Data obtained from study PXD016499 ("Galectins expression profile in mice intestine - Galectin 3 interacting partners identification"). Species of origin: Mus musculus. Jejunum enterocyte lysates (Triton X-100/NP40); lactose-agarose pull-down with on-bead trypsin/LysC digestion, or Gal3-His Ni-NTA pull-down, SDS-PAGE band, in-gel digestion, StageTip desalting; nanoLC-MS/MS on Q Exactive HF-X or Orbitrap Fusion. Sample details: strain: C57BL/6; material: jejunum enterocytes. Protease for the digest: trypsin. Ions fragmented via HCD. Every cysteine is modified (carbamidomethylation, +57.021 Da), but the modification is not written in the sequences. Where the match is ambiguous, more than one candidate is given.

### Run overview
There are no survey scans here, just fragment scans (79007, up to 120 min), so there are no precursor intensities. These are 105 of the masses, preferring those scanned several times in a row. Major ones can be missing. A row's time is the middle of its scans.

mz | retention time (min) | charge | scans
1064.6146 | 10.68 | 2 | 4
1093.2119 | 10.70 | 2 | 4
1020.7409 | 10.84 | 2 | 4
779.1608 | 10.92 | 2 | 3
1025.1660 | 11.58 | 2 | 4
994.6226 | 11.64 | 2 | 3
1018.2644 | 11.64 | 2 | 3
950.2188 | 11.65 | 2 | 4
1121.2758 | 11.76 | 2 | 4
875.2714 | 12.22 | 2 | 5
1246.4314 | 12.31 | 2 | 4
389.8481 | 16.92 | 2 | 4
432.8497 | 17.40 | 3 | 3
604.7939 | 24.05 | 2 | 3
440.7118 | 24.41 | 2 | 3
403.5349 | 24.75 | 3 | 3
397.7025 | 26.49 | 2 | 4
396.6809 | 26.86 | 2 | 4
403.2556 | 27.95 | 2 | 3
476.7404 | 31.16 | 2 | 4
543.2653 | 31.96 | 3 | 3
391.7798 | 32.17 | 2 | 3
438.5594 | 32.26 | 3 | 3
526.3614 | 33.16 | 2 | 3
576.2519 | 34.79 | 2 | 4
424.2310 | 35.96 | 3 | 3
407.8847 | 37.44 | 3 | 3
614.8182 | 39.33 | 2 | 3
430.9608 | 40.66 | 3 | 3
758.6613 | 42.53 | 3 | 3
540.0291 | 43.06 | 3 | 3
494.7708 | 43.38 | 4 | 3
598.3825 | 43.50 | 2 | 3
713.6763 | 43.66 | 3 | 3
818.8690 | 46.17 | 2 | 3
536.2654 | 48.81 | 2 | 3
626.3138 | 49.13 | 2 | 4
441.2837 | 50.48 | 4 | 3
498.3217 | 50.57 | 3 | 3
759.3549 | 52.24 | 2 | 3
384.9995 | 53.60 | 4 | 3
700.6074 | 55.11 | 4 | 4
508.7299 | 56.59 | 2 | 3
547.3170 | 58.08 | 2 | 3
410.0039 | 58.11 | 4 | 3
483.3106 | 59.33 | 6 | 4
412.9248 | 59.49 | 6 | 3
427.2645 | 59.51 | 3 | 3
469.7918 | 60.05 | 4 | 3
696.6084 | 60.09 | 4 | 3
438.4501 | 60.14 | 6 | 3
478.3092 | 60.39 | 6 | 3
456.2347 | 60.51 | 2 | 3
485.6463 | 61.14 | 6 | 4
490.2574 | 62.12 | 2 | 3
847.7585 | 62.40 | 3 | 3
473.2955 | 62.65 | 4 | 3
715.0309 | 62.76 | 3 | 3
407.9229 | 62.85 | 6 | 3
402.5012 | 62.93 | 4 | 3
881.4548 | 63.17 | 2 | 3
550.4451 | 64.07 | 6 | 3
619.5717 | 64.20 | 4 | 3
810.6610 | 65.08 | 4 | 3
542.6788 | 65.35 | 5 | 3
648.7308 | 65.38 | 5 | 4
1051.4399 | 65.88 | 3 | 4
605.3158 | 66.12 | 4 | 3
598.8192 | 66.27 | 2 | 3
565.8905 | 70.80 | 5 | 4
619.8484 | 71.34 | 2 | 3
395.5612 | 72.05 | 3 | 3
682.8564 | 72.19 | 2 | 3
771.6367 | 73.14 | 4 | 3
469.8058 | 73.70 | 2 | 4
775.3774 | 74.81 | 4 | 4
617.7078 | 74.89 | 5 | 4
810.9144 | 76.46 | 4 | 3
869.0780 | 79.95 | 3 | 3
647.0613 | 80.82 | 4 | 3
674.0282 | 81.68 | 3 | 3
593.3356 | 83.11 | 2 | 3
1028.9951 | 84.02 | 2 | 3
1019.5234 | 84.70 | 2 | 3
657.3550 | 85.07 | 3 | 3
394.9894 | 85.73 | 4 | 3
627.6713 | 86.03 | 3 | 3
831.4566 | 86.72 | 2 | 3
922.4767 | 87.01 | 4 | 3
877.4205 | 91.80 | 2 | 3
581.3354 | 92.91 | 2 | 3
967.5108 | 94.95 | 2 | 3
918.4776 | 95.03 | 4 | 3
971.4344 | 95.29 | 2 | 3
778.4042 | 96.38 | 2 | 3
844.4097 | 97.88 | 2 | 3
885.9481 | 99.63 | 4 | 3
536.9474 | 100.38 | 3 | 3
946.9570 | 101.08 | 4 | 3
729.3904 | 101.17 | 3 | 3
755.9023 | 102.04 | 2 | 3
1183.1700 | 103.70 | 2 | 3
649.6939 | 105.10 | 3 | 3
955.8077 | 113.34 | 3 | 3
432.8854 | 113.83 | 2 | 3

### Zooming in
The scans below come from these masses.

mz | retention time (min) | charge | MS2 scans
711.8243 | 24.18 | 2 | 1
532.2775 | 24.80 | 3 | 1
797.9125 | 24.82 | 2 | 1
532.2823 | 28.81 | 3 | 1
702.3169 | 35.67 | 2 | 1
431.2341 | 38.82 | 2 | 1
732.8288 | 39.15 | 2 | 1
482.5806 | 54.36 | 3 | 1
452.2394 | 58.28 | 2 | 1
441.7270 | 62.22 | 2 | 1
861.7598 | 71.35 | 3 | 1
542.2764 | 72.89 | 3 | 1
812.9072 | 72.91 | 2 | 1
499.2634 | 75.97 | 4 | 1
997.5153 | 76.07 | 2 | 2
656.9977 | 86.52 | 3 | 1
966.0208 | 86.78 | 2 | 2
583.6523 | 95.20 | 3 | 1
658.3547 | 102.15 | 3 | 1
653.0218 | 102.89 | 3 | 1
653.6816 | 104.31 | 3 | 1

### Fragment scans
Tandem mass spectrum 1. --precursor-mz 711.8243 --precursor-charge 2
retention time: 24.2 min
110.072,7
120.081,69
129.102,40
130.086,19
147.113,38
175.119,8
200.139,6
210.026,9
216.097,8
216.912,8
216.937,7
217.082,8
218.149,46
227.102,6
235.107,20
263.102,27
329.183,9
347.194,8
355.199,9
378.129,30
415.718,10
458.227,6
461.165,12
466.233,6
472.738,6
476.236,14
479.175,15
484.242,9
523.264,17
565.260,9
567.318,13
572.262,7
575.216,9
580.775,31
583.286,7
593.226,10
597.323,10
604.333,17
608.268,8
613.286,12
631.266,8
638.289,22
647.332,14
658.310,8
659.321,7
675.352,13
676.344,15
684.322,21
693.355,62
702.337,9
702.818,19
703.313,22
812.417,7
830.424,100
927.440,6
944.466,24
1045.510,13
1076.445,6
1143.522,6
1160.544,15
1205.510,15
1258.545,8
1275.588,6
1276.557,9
Ion assignments:
mz,ion
147.113,y1
218.149,y2
347.194,y3
476.236,y4
604.333,y5
830.424,y7
415.718,y7^2+
944.466,y8
472.738,y8^2+
1045.510,y9
523.264,y9^2+
1160.544,y10
580.775,y10^2+
1275.588,y11
638.289,y11^2+
263.102,b2
378.129,b3
479.175,b4
593.226,b5
1076.445,b9
1205.510,b10
1276.557,b11
129.102,y1-H2O
130.086,y1-NH3
200.139,y2-H2O
329.183,y3-H2O
458.227,y4-H2O
812.417,y7-H2O
927.440,y8-NH3
1143.522,y10-NH3
572.262,y10-NH3^2+
461.165,b4-H2O
575.216,b5-H2O
1258.545,b11-H2O
235.107,a2
702.818,prec-H2O^2+
703.313,prec-NH3^2+
216.097,internal-TN
217.082,internal-DT
227.102,internal-PE
355.199,internal-PEK
484.242,internal-PEKE
613.286,internal-PEKEE
684.322,internal-PEKEEA
120.081,immonium F
ID: FDDTNPEKEEAK 99%

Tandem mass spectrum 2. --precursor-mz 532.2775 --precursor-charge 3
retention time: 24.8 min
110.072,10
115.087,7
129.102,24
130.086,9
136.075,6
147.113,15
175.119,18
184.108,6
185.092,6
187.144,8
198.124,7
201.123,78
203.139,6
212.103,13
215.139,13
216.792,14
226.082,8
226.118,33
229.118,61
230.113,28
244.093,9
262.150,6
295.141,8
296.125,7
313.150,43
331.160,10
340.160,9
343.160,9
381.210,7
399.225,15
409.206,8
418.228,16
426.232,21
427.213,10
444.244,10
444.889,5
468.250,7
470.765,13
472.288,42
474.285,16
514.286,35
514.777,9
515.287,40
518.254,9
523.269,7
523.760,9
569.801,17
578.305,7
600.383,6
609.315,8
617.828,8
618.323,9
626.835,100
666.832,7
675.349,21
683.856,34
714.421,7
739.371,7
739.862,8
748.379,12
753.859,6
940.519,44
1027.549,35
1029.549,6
Ion assignments:
mz,ion
262.150,y2
472.288,y4
600.383,y5
714.421,y6
940.519,y8
470.765,y8^2+
1027.549,y9
514.286,y9^2+
578.305,y10^2+
626.835,y11^2+
418.228,y11^3+
683.856,y12^2+
748.379,y13^2+
229.118,b2
343.160,b3
569.801,y10-NH3^2+
617.828,y11-H2O^2+
618.323,y11-NH3^2+
675.349,y12-NH3^2+
739.371,y13-H2O^2+
739.862,y13-NH3^2+
201.123,a2
184.108,internal-NP-CO
185.092,internal-SP
198.124,internal-PQ-CO
212.103,internal-NP
226.082,internal-EN-H2O
226.118,internal-PQ
244.093,internal-EN
295.141,internal-PQS-H2O
313.150,internal-PQS
340.160,internal-NPQ
ID: VENPQSPENKPLRS 99%

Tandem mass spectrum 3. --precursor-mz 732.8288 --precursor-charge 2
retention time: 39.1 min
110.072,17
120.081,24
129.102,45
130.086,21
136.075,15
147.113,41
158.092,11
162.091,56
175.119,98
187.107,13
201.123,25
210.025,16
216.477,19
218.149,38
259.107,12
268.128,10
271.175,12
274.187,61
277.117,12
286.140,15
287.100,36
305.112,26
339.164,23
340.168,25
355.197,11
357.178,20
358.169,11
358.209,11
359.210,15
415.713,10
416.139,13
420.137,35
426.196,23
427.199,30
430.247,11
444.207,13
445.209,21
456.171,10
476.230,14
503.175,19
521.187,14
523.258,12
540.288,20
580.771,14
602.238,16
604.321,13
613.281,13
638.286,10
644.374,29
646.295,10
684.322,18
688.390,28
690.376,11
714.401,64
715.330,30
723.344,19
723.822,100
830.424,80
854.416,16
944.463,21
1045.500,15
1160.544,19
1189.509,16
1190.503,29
Against scan 1, the neutral mass is about 42.01 Da heavier. The peaks in common include that scan's y7, y7^2+, y8, y9, y9^2+, y10, y10^2+ and y11^2+. Shifted by that mass: scan 1's b2 to 305.112, b3 to 420.137, b4 to 521.187.
Ion assignments:
mz,ion
147.113,y1
218.149,y2
476.230,y4
604.321,y5
830.424,y7
415.713,y7^2+
944.463,y8
1045.500,y9
523.258,y9^2+
1160.544,y10
580.771,y10^2+
638.286,y11^2+
305.112,b2
420.137,b3
521.187,b4
129.102,y1-H2O
130.086,y1-NH3
201.123,y2-NH3
287.100,b2-H2O
503.175,b4-H2O
162.091,a1
277.117,a2
723.822,prec-H2O^2+
355.197,internal-PEK
613.281,internal-PEKEE
120.081,immonium F
ID: (ac)-FDDTNPEKEEAK 90%

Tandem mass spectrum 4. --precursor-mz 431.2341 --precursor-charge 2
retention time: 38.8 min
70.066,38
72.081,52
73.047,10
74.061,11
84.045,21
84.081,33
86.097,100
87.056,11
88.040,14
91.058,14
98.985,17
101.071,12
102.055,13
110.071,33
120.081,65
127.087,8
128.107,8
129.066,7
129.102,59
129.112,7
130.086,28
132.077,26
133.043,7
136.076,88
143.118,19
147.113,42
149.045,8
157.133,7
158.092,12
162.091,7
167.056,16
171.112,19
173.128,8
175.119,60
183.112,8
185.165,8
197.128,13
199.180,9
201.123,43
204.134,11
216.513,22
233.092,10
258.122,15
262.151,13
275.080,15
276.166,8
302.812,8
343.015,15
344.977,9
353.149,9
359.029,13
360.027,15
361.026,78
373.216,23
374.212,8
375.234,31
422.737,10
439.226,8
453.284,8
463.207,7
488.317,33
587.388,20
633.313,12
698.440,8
Ion assignments:
mz,ion
175.119,y1
262.151,y2
375.234,y3
488.317,y4
587.388,y5
374.212,y6^2+
275.080,b2
158.092,y1-NH3
87.056,a1
72.081,immonium V
86.097,immonium L/I
129.112,immonium R
133.043,immonium C(cam)
ID: NCVLLSR 99%

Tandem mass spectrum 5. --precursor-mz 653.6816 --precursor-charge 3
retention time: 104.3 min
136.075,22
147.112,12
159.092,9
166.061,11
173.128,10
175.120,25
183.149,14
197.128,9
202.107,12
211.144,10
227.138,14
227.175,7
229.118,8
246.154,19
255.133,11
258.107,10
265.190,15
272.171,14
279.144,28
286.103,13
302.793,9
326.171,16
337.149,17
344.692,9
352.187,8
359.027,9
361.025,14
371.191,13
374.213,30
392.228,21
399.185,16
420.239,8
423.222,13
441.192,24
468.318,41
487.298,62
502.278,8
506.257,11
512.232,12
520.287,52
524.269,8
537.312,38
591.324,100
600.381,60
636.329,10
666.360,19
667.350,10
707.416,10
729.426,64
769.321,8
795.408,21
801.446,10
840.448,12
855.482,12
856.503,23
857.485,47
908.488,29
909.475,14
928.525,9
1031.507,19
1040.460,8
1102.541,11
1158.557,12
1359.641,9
Ion assignments:
mz,ion
175.120,y1
246.154,y2
374.213,y3
487.298,y4
600.381,y5
729.426,y6
857.485,y7
928.525,y8
1158.557,y10
636.329,y11^2+
166.061,b1
279.144,b2
392.228,b3
520.287,b4
591.324,b5
344.692,b6^2+
1031.507,b9
1102.541,b10
1359.641,b12
840.448,y7-NH3
420.239,y7-H2O^2+
502.278,b4-H2O
183.149,internal-PL-CO
211.144,internal-PL
227.175,internal-LL
229.118,internal-LD
258.107,internal-QE
326.171,internal-PLD
371.191,internal-QEI
512.232,internal-PLDDA
ID: (fo)-HLLQAPLDDAQEILQAR 85%

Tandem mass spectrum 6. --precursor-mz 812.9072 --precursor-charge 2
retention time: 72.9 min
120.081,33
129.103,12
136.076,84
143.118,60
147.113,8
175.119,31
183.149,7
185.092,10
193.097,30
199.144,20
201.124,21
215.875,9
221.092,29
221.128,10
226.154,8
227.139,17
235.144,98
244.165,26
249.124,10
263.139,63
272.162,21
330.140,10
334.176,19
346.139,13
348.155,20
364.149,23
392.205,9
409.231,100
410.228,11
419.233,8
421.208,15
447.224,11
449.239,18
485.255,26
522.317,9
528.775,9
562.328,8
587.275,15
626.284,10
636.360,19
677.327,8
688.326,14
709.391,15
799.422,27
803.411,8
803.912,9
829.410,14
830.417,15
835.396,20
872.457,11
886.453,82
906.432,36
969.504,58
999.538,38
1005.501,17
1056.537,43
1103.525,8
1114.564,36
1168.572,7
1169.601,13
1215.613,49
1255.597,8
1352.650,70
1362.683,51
Ion assignments:
mz,ion
175.119,y1
409.231,y3
522.317,y4
636.360,y5
799.422,y6
886.453,y7
999.538,y8
1114.564,y9
1215.613,y10
1362.683,y11
263.139,b2
626.284,b5
392.205,y3-NH3
235.144,a2
803.912,prec-H2O^2+
201.124,internal-IS
221.128,internal-FT-CO
249.124,internal-FT
346.139,internal-FTD-H2O
364.149,internal-FTD
120.081,immonium F
136.076,immonium Y
ID: YVFTDISYNIPHR 99%

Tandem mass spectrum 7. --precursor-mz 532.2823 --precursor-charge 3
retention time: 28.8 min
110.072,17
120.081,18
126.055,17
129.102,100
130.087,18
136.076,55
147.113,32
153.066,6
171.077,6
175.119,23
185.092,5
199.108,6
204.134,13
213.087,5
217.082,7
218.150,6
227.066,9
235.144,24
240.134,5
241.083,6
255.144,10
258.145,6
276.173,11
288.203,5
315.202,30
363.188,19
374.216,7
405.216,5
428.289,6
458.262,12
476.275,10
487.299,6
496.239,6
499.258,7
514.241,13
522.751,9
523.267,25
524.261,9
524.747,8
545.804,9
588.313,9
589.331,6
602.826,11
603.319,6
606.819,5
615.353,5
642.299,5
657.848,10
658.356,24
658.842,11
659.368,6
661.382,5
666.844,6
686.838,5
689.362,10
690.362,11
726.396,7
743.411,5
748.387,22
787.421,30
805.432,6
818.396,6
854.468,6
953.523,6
Ion assignments:
mz,ion
147.113,y1
363.188,y3
476.275,y4
854.468,y7
545.804,y9^2+
602.826,y10^2+
748.387,y12^2+
499.258,y12^3+
642.299,b5
129.102,y1-H2O
130.087,y1-NH3
258.145,y2-H2O
458.262,y4-H2O
657.848,y11-H2O^2+
235.144,a2
110.072,immonium H
136.076,immonium Y
ID: VYQNHVQHLISEK 99%
Probable co-eluting peptide: FKETELPAK, 2+, precursor 531.80. Ions: y2 218.150, b2 276.173, y3 315.202, b3 405.216, y4 428.289, y7 787.421

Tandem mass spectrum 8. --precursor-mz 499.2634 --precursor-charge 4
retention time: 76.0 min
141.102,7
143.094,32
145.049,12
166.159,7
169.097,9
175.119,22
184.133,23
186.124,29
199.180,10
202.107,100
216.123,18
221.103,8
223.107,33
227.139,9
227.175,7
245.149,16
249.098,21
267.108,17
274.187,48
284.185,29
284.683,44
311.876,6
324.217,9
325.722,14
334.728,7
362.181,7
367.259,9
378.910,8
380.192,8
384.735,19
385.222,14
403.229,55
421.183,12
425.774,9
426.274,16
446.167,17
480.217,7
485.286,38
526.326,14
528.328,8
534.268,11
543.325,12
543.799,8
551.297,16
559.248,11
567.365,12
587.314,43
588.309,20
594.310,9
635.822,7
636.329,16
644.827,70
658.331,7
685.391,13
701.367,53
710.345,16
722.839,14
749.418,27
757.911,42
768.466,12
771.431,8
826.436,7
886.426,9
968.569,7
Ion assignments:
mz,ion
175.119,y1
274.187,y2
403.229,y3
543.799,y9^2+
587.314,y10^2+
644.827,y11^2+
701.367,y12^2+
757.911,y13^2+
826.436,y14^2+
551.297,y14^3+
594.310,y15^3+
480.217,b4
385.222,y3-H2O
635.822,y11-H2O^2+
186.124,a2
362.181,internal-EHI-H2O
380.192,internal-EHI
ID: NVEHIIDSLRDEGIEVR 99%

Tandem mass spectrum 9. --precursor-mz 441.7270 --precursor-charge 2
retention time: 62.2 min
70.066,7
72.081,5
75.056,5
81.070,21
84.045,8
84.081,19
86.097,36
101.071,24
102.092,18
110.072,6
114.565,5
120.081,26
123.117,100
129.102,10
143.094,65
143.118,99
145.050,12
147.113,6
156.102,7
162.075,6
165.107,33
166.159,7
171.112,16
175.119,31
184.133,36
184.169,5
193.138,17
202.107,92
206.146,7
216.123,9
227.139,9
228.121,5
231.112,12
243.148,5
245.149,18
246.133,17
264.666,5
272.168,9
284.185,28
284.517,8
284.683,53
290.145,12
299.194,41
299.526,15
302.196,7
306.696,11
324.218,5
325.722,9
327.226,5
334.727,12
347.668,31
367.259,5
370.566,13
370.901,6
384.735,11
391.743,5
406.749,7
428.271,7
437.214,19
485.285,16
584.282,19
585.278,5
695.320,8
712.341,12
Ion assignments:
mz,ion
175.119,y1
290.145,y2
437.214,y3
584.282,y4
712.341,y5
171.112,b2
695.320,y5-NH3
347.668,y5-H2O^2+
143.118,a2
84.045,immonium Q-NH3
86.097,immonium L/I
101.071,immonium Q
120.081,immonium F
ID: GIQFFDR 98%

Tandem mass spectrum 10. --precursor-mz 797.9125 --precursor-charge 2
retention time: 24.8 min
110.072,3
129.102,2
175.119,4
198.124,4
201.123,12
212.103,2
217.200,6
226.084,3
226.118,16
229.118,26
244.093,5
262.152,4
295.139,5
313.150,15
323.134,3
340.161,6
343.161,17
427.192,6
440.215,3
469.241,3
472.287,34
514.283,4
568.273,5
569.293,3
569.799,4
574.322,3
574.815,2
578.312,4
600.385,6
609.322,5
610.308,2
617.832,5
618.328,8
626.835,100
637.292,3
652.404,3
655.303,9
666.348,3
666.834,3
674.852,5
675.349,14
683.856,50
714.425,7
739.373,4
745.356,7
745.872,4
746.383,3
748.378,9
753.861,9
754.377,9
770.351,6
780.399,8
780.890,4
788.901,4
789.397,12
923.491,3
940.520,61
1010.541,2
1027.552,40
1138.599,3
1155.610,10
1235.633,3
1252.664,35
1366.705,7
The same neutral mass as scan 2, at another charge and at about the same time. The peaks in common include scan 2's y6, y8, y9, y9^2+, y10^2+, y11^2+, y12^2+ and y13^2+.
Ion assignments:
mz,ion
262.152,y2
472.287,y4
600.385,y5
714.425,y6
940.520,y8
1027.552,y9
514.283,y9^2+
1155.610,y10
578.312,y10^2+
1252.664,y11
626.835,y11^2+
1366.705,y12
683.856,y12^2+
748.378,y13^2+
229.118,b2
343.161,b3
440.215,b4
568.273,b5
655.303,b6
923.491,y8-NH3
569.799,y10-NH3^2+
1235.633,y11-NH3
617.832,y11-H2O^2+
618.328,y11-NH3^2+
674.852,y12-H2O^2+
675.349,y12-NH3^2+
739.373,y13-H2O^2+
637.292,b6-H2O
201.123,a2
788.901,prec-H2O^2+
789.397,prec-NH3^2+
198.124,internal-PQ-CO
212.103,internal-NP
226.084,internal-EN-H2O
226.118,internal-PQ
244.093,internal-EN
295.139,internal-PQS-H2O
313.150,internal-PQS
340.161,internal-NPQ
427.192,internal-NPQS
469.241,internal-PENK
ID: VENPQSPENKPLRS 99%

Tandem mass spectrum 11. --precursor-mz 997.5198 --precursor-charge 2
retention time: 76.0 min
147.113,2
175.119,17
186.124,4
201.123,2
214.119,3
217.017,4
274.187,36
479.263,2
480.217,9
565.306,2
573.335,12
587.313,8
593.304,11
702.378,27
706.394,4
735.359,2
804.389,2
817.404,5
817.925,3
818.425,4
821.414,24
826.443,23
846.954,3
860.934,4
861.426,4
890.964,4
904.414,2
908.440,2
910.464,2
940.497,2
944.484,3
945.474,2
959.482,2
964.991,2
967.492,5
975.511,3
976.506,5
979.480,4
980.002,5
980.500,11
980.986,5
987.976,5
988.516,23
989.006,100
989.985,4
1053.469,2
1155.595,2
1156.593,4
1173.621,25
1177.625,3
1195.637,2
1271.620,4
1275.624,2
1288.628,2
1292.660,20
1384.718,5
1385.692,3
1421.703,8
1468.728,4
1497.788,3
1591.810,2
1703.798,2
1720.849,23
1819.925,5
Same neutral mass as scan 8, at another charge and at about the same time. Recurring here: scan 8's b4, y1, y2, y10^2+ and y14^2+.
Ion assignments:
mz,ion
175.119,y1
274.187,y2
573.335,y5
702.378,y6
817.404,y7
1173.621,y10
587.313,y10^2+
826.443,y14^2+
890.964,y15^2+
940.497,y16^2+
214.119,b2
480.217,b4
593.304,b5
706.394,b6
821.414,b7
908.440,b8
1177.625,b10
1292.660,b11
1421.703,b12
1591.810,b14
1720.849,b15
860.934,b15^2+
1819.925,b16
910.464,b16^2+
1156.593,y10-NH3
1271.620,y11-NH3
1384.718,y12-NH3
1497.788,y13-NH3
817.925,y14-NH3^2+
804.389,b7-NH3
1275.624,b11-NH3
186.124,a2
565.306,a5
988.516,prec-H2O^2+
989.006,prec-NH3^2+
201.123,internal-SL
479.263,internal-VEHI
818.425,y14-NH3^2+ isotope
ID: NVEHIIDSLRDEGIEVR 99%

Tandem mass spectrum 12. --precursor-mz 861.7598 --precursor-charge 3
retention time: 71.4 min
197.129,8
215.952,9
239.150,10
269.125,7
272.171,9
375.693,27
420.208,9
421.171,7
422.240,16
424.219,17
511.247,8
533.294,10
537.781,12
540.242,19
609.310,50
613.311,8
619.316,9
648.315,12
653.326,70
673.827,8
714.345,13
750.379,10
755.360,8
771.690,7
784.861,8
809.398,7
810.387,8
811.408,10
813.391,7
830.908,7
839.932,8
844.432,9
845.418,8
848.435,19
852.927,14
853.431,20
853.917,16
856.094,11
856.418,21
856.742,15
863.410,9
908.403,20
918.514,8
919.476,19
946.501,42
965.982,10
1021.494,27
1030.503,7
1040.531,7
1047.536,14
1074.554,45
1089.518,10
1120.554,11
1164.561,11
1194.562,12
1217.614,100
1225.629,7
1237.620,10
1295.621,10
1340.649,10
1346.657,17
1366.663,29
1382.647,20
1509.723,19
Ion assignments: no assignments
ID: no confident match

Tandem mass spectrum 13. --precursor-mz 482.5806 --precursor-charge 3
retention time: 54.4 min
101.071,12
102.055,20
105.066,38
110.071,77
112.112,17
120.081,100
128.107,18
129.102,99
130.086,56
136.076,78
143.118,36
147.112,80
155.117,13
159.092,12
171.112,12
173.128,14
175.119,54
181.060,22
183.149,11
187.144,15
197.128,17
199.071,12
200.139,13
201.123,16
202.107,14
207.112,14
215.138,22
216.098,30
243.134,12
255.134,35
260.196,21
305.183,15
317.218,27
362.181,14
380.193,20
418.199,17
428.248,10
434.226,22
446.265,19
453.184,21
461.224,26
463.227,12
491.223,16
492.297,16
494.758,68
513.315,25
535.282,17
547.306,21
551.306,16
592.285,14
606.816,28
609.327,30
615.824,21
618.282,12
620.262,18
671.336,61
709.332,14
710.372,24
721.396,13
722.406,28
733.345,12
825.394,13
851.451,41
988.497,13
Ion assignments:
mz,ion
147.112,y1
260.196,y2
317.218,y3
446.265,y4
609.327,y5
722.406,y6
851.451,y7
988.497,y8
494.758,y8^2+
551.306,y9^2+
615.824,y10^2+
216.098,b2
129.102,y1-H2O
130.086,y1-NH3
428.248,y4-H2O
606.816,y10-H2O^2+
671.336,y11-NH3^2+
199.071,b2-NH3
143.118,internal-GL-CO
171.112,internal-GL
215.138,internal-EL-CO
243.134,internal-EL
362.181,internal-ELH-H2O
380.193,internal-ELH
101.071,immonium Q
102.055,immonium E
110.071,immonium H
136.076,immonium Y
ID: SQELHELYEGLK 99%

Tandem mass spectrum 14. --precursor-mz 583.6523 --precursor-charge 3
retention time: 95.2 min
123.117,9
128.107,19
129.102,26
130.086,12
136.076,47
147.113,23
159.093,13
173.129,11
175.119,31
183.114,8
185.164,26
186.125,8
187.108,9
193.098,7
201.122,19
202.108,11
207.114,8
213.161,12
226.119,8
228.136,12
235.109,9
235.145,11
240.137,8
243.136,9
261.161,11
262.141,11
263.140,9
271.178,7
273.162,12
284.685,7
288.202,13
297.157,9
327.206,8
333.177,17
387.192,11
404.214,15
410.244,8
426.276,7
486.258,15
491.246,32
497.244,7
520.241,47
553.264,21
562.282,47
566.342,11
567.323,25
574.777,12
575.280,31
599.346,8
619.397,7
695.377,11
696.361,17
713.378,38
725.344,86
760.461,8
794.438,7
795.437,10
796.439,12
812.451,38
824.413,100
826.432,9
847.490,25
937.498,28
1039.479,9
Ion assignments:
mz,ion
147.113,y1
262.141,y2
333.177,y3
404.214,y4
491.246,y5
562.282,y6
725.344,y7
824.413,y8
937.498,y9
201.122,b2
387.192,b4
486.258,b5
599.346,b6
713.378,b7
812.451,b8
129.102,y1-H2O
130.086,y1-NH3
183.114,b2-H2O
695.377,b7-H2O
696.361,b7-NH3
794.438,b8-H2O
173.129,a2
185.164,internal-VL-CO
207.114,internal-YA-CO
213.161,internal-VL
228.136,internal-LN
235.109,internal-YA
235.145,internal-VY-CO
263.140,internal-VY
136.076,immonium Y
ID: VTEGVLNVIVYASAADK 99%

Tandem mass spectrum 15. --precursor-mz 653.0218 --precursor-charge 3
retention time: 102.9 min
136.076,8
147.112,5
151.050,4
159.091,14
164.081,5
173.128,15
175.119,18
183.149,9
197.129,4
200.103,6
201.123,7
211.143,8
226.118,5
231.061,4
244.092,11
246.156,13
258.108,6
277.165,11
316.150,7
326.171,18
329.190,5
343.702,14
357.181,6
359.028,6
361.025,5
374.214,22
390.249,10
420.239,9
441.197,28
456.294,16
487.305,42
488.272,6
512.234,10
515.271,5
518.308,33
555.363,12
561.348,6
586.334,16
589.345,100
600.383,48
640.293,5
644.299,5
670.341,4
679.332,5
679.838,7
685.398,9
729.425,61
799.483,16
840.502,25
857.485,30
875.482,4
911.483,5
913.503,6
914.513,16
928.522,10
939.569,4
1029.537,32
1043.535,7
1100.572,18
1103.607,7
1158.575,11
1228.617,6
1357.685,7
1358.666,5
Relative to scan 5, the neutral mass is about 1.98 Da lighter. Recurring here: that scan's y1, y2, y3, y5, y6, y7, y8 and y10. Moved by the same mass: that scan's b1 to 164.081, b2 to 277.165, b3 to 390.249, b4 to 518.308, b5 to 589.345.
Ion assignments:
mz,ion
175.119,y1
246.156,y2
374.214,y3
600.383,y5
729.425,y6
857.485,y7
928.522,y8
1158.575,y10
164.081,b1
277.165,b2
390.249,b3
518.308,b4
589.345,b5
343.702,b6^2+
799.483,b7
914.513,b8
1029.537,b9
515.271,b9^2+
1100.572,b10
1357.685,b12
420.239,y7-H2O^2+
670.341,b12-H2O^2+
561.348,a5
183.149,internal-PL-CO
200.103,internal-QA
211.143,internal-PL
231.061,internal-DD
258.108,internal-QE
326.171,internal-PLD
441.197,internal-PLDD
512.234,internal-PLDDA
640.293,internal-PLDDAQ
ID: (+26)-HLLQAPLDDAQEILQAR 75%

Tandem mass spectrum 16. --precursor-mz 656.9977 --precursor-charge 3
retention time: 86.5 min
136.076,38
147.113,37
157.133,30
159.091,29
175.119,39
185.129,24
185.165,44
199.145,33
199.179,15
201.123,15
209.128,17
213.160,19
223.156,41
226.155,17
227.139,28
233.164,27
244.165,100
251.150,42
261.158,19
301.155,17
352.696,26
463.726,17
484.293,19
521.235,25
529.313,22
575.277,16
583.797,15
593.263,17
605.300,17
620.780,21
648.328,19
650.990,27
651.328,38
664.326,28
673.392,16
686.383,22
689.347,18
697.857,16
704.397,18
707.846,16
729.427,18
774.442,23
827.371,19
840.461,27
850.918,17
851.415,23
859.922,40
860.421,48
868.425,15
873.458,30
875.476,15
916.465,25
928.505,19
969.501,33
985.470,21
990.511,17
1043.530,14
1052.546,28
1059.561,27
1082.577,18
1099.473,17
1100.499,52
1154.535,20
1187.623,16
Ion assignments: no assignments
ID: unassigned

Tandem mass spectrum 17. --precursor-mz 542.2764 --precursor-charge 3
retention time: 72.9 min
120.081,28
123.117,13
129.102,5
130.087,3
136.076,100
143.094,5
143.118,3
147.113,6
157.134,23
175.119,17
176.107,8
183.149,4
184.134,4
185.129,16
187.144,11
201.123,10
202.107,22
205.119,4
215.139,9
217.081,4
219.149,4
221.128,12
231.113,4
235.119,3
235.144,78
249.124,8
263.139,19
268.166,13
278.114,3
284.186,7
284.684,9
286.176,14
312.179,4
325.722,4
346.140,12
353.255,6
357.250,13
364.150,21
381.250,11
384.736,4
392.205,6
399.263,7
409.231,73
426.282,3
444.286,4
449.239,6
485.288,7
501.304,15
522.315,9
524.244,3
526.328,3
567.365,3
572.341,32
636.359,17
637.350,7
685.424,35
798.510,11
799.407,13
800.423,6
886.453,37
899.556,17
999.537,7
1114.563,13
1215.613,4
Same neutral mass as scan 6, in a different charge state and at about the same time. Shared peaks include that scan's y1, y3, y4, y5, y7, y8, y9 and y10.
Ion assignments:
mz,ion
175.119,y1
312.179,y2
409.231,y3
205.119,y3^2+
522.315,y4
636.359,y5
886.453,y7
999.537,y8
1114.563,y9
1215.613,y10
263.139,b2
235.144,a2
201.123,internal-IS
217.081,internal-TD
221.128,internal-FT-CO
231.113,internal-FT-H2O
235.119,internal-PH
249.124,internal-FT
278.114,internal-YN
346.140,internal-FTD-H2O
364.150,internal-FTD
120.081,immonium F
136.076,immonium Y
ID: YVFTDISYNIPHR 99%
Probable co-eluting peptide: ALTLIAGSPLK, 2+, precursor 542.34. Ions: y1 147.113, b2 185.129, b3 286.176, y3 357.250, b4 399.263, y5 501.304, y6 572.341, y7 685.424, y8 798.510, y9 899.556

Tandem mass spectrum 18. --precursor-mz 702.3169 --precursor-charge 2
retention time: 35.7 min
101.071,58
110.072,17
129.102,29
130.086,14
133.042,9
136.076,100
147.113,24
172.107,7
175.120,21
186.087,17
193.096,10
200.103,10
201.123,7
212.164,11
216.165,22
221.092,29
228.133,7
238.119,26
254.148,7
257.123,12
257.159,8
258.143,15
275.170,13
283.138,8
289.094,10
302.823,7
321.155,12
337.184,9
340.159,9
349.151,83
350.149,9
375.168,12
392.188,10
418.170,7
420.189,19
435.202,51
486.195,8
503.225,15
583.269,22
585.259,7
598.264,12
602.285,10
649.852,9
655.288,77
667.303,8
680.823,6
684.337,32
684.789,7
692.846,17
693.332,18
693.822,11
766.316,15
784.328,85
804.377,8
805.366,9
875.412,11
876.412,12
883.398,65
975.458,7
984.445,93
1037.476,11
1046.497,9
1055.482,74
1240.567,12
Ion assignments:
mz,ion
147.113,y1
275.170,y2
435.202,y3
598.264,y4
655.288,y5
784.328,y6
883.398,y7
984.445,y8
1055.482,y9
1240.567,y11
221.092,b2
349.151,b3
420.189,b4
129.102,y1-H2O
130.086,y1-NH3
257.159,y2-H2O
258.143,y2-NH3
766.316,y6-H2O
1037.476,y9-H2O
583.269,y10-H2O^2+
503.225,b5-H2O
193.096,a2
321.155,a3
172.107,internal-QA-CO
186.087,internal-GQ
200.103,internal-QA
201.123,internal-TV
257.123,internal-GQA
289.094,internal-CQ
101.071,immonium Q
133.042,immonium C(cam)
136.076,immonium Y
ID: YGQATVEGYCQK 99%

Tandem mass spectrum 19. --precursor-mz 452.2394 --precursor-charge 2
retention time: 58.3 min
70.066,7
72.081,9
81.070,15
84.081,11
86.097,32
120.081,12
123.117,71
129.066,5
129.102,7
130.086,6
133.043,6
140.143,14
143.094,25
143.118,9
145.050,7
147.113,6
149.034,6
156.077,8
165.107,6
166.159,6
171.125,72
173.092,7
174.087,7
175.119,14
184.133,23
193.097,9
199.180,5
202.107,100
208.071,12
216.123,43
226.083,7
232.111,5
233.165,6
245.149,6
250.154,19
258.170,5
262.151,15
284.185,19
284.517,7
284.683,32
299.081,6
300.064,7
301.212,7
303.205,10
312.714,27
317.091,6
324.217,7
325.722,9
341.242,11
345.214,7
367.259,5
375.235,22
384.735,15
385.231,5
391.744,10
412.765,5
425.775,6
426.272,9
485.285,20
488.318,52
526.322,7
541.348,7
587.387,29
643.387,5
Against scan 4, this peptide measures about 42.01 Da heavier. Recurring here: that scan's y1, y2, y3, y4 and y5. Moved by the same mass: that scan's b2 to 317.091.
Ion assignments:
mz,ion
175.119,y1
262.151,y2
375.235,y3
488.318,y4
587.387,y5
317.091,b2
299.081,b2-H2O
300.064,b2-NH3
129.066,a1
72.081,immonium V
86.097,immonium L/I
133.043,immonium C(cam)
ID: (ac)-NCVLLSR 85%

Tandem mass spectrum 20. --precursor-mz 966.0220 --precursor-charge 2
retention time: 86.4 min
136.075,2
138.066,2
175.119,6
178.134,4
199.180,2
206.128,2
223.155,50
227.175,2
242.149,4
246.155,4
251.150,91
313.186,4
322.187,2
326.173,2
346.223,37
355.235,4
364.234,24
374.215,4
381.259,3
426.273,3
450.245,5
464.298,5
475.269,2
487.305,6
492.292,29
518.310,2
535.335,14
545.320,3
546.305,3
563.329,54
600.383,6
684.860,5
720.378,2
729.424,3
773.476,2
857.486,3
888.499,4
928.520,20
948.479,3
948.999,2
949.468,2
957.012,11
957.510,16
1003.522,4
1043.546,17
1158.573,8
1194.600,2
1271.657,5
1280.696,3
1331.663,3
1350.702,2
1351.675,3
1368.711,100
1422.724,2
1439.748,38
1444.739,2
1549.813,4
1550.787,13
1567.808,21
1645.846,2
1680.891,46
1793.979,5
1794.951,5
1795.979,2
Against scan 5, the neutral mass is about 27.99 Da lighter. The peaks in common include scan 5's y1, y2, y3, y5, y6, y7, y8 and y10. Shifted by that mass: that scan's b2 to 251.150, b3 to 364.234, b4 to 492.292, b5 to 563.329, b9 to 1003.522.
Ion assignments:
mz,ion
175.119,y1
246.155,y2
374.215,y3
600.383,y5
729.424,y6
857.486,y7
928.520,y8
1043.546,y9
1158.573,y10
1271.657,y11
1368.711,y12
684.860,y12^2+
1439.748,y13
720.378,y13^2+
1567.808,y14
1680.891,y15
1793.979,y16
251.150,b2
364.234,b3
492.292,b4
563.329,b5
888.499,b8
1003.522,b9
1331.663,b12
1444.739,b13
1350.702,y12-H2O
1351.675,y12-NH3
1422.724,y13-NH3
1550.787,y14-NH3
346.223,b3-H2O
475.269,b4-NH3
545.320,b5-H2O
546.305,b5-NH3
223.155,a2
464.298,a4
535.335,a5
957.012,prec-H2O^2+
957.510,prec-NH3^2+
199.180,internal-LL-CO
227.175,internal-LL
242.149,internal-LQ
313.186,internal-LQA
326.173,internal-PLD
355.235,internal-LLQ
426.273,internal-LLQA
ID: HLLQAPLDDAQEILQAR 99%

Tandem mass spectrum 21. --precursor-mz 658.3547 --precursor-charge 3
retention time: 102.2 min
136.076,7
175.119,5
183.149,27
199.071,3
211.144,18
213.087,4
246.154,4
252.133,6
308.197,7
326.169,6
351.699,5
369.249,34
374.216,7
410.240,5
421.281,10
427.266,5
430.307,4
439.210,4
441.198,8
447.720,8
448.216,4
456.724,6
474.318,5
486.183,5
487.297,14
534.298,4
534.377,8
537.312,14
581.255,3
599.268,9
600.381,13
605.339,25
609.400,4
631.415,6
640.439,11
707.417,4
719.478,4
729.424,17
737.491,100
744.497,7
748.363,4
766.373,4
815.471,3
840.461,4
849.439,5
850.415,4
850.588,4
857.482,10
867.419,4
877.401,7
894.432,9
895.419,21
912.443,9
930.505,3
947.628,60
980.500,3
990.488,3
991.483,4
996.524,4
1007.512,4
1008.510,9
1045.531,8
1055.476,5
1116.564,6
Compared with scan 20, the neutral mass is about 42.01 Da heavier. Recurring here: that scan's y1, y2, y3, y5, y6 and y7. Moved by the same mass: scan 20's b4 to 534.298, b5 to 605.339, b8 to 930.505, b9 to 1045.531.
Ion assignments:
mz,ion
175.119,y1
246.154,y2
374.216,y3
487.297,y4
600.381,y5
729.424,y6
857.482,y7
534.298,b4
605.339,b5
351.699,b6^2+
815.471,b7
930.505,b8
1045.531,b9
1116.564,b10
840.461,y7-NH3
326.169,internal-PLD
410.240,internal-LQAP
441.198,internal-PLDD
ID: (ac)-HLLQAPLDDAQEILQAR 75%

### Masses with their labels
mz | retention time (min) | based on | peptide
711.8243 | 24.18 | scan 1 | FDDTNPEKEEAK
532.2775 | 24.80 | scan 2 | VENPQSPENKPLRS
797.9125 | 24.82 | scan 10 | VENPQSPENKPLRS
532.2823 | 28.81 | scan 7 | VYQNHVQHLISEK
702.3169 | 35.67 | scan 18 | YGQATVEGYCQK
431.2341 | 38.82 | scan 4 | NCVLLSR
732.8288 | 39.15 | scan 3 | (ac)-FDDTNPEKEEAK
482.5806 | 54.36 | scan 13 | SQELHELYEGLK
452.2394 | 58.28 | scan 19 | (ac)-NCVLLSR
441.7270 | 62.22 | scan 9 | GIQFFDR
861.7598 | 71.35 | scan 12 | not assigned
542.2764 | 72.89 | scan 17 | YVFTDISYNIPHR
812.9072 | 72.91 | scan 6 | YVFTDISYNIPHR
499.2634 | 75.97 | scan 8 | NVEHIIDSLRDEGIEVR
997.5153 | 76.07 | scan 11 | NVEHIIDSLRDEGIEVR
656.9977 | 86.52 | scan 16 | not assigned
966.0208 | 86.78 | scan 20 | HLLQAPLDDAQEILQAR
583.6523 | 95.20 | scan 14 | VTEGVLNVIVYASAADK
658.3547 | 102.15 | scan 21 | (ac)-HLLQAPLDDAQEILQAR (uncertain)
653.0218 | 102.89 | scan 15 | (+26)-HLLQAPLDDAQEILQAR (uncertain)
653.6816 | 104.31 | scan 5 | (fo)-HLLQAPLDDAQEILQAR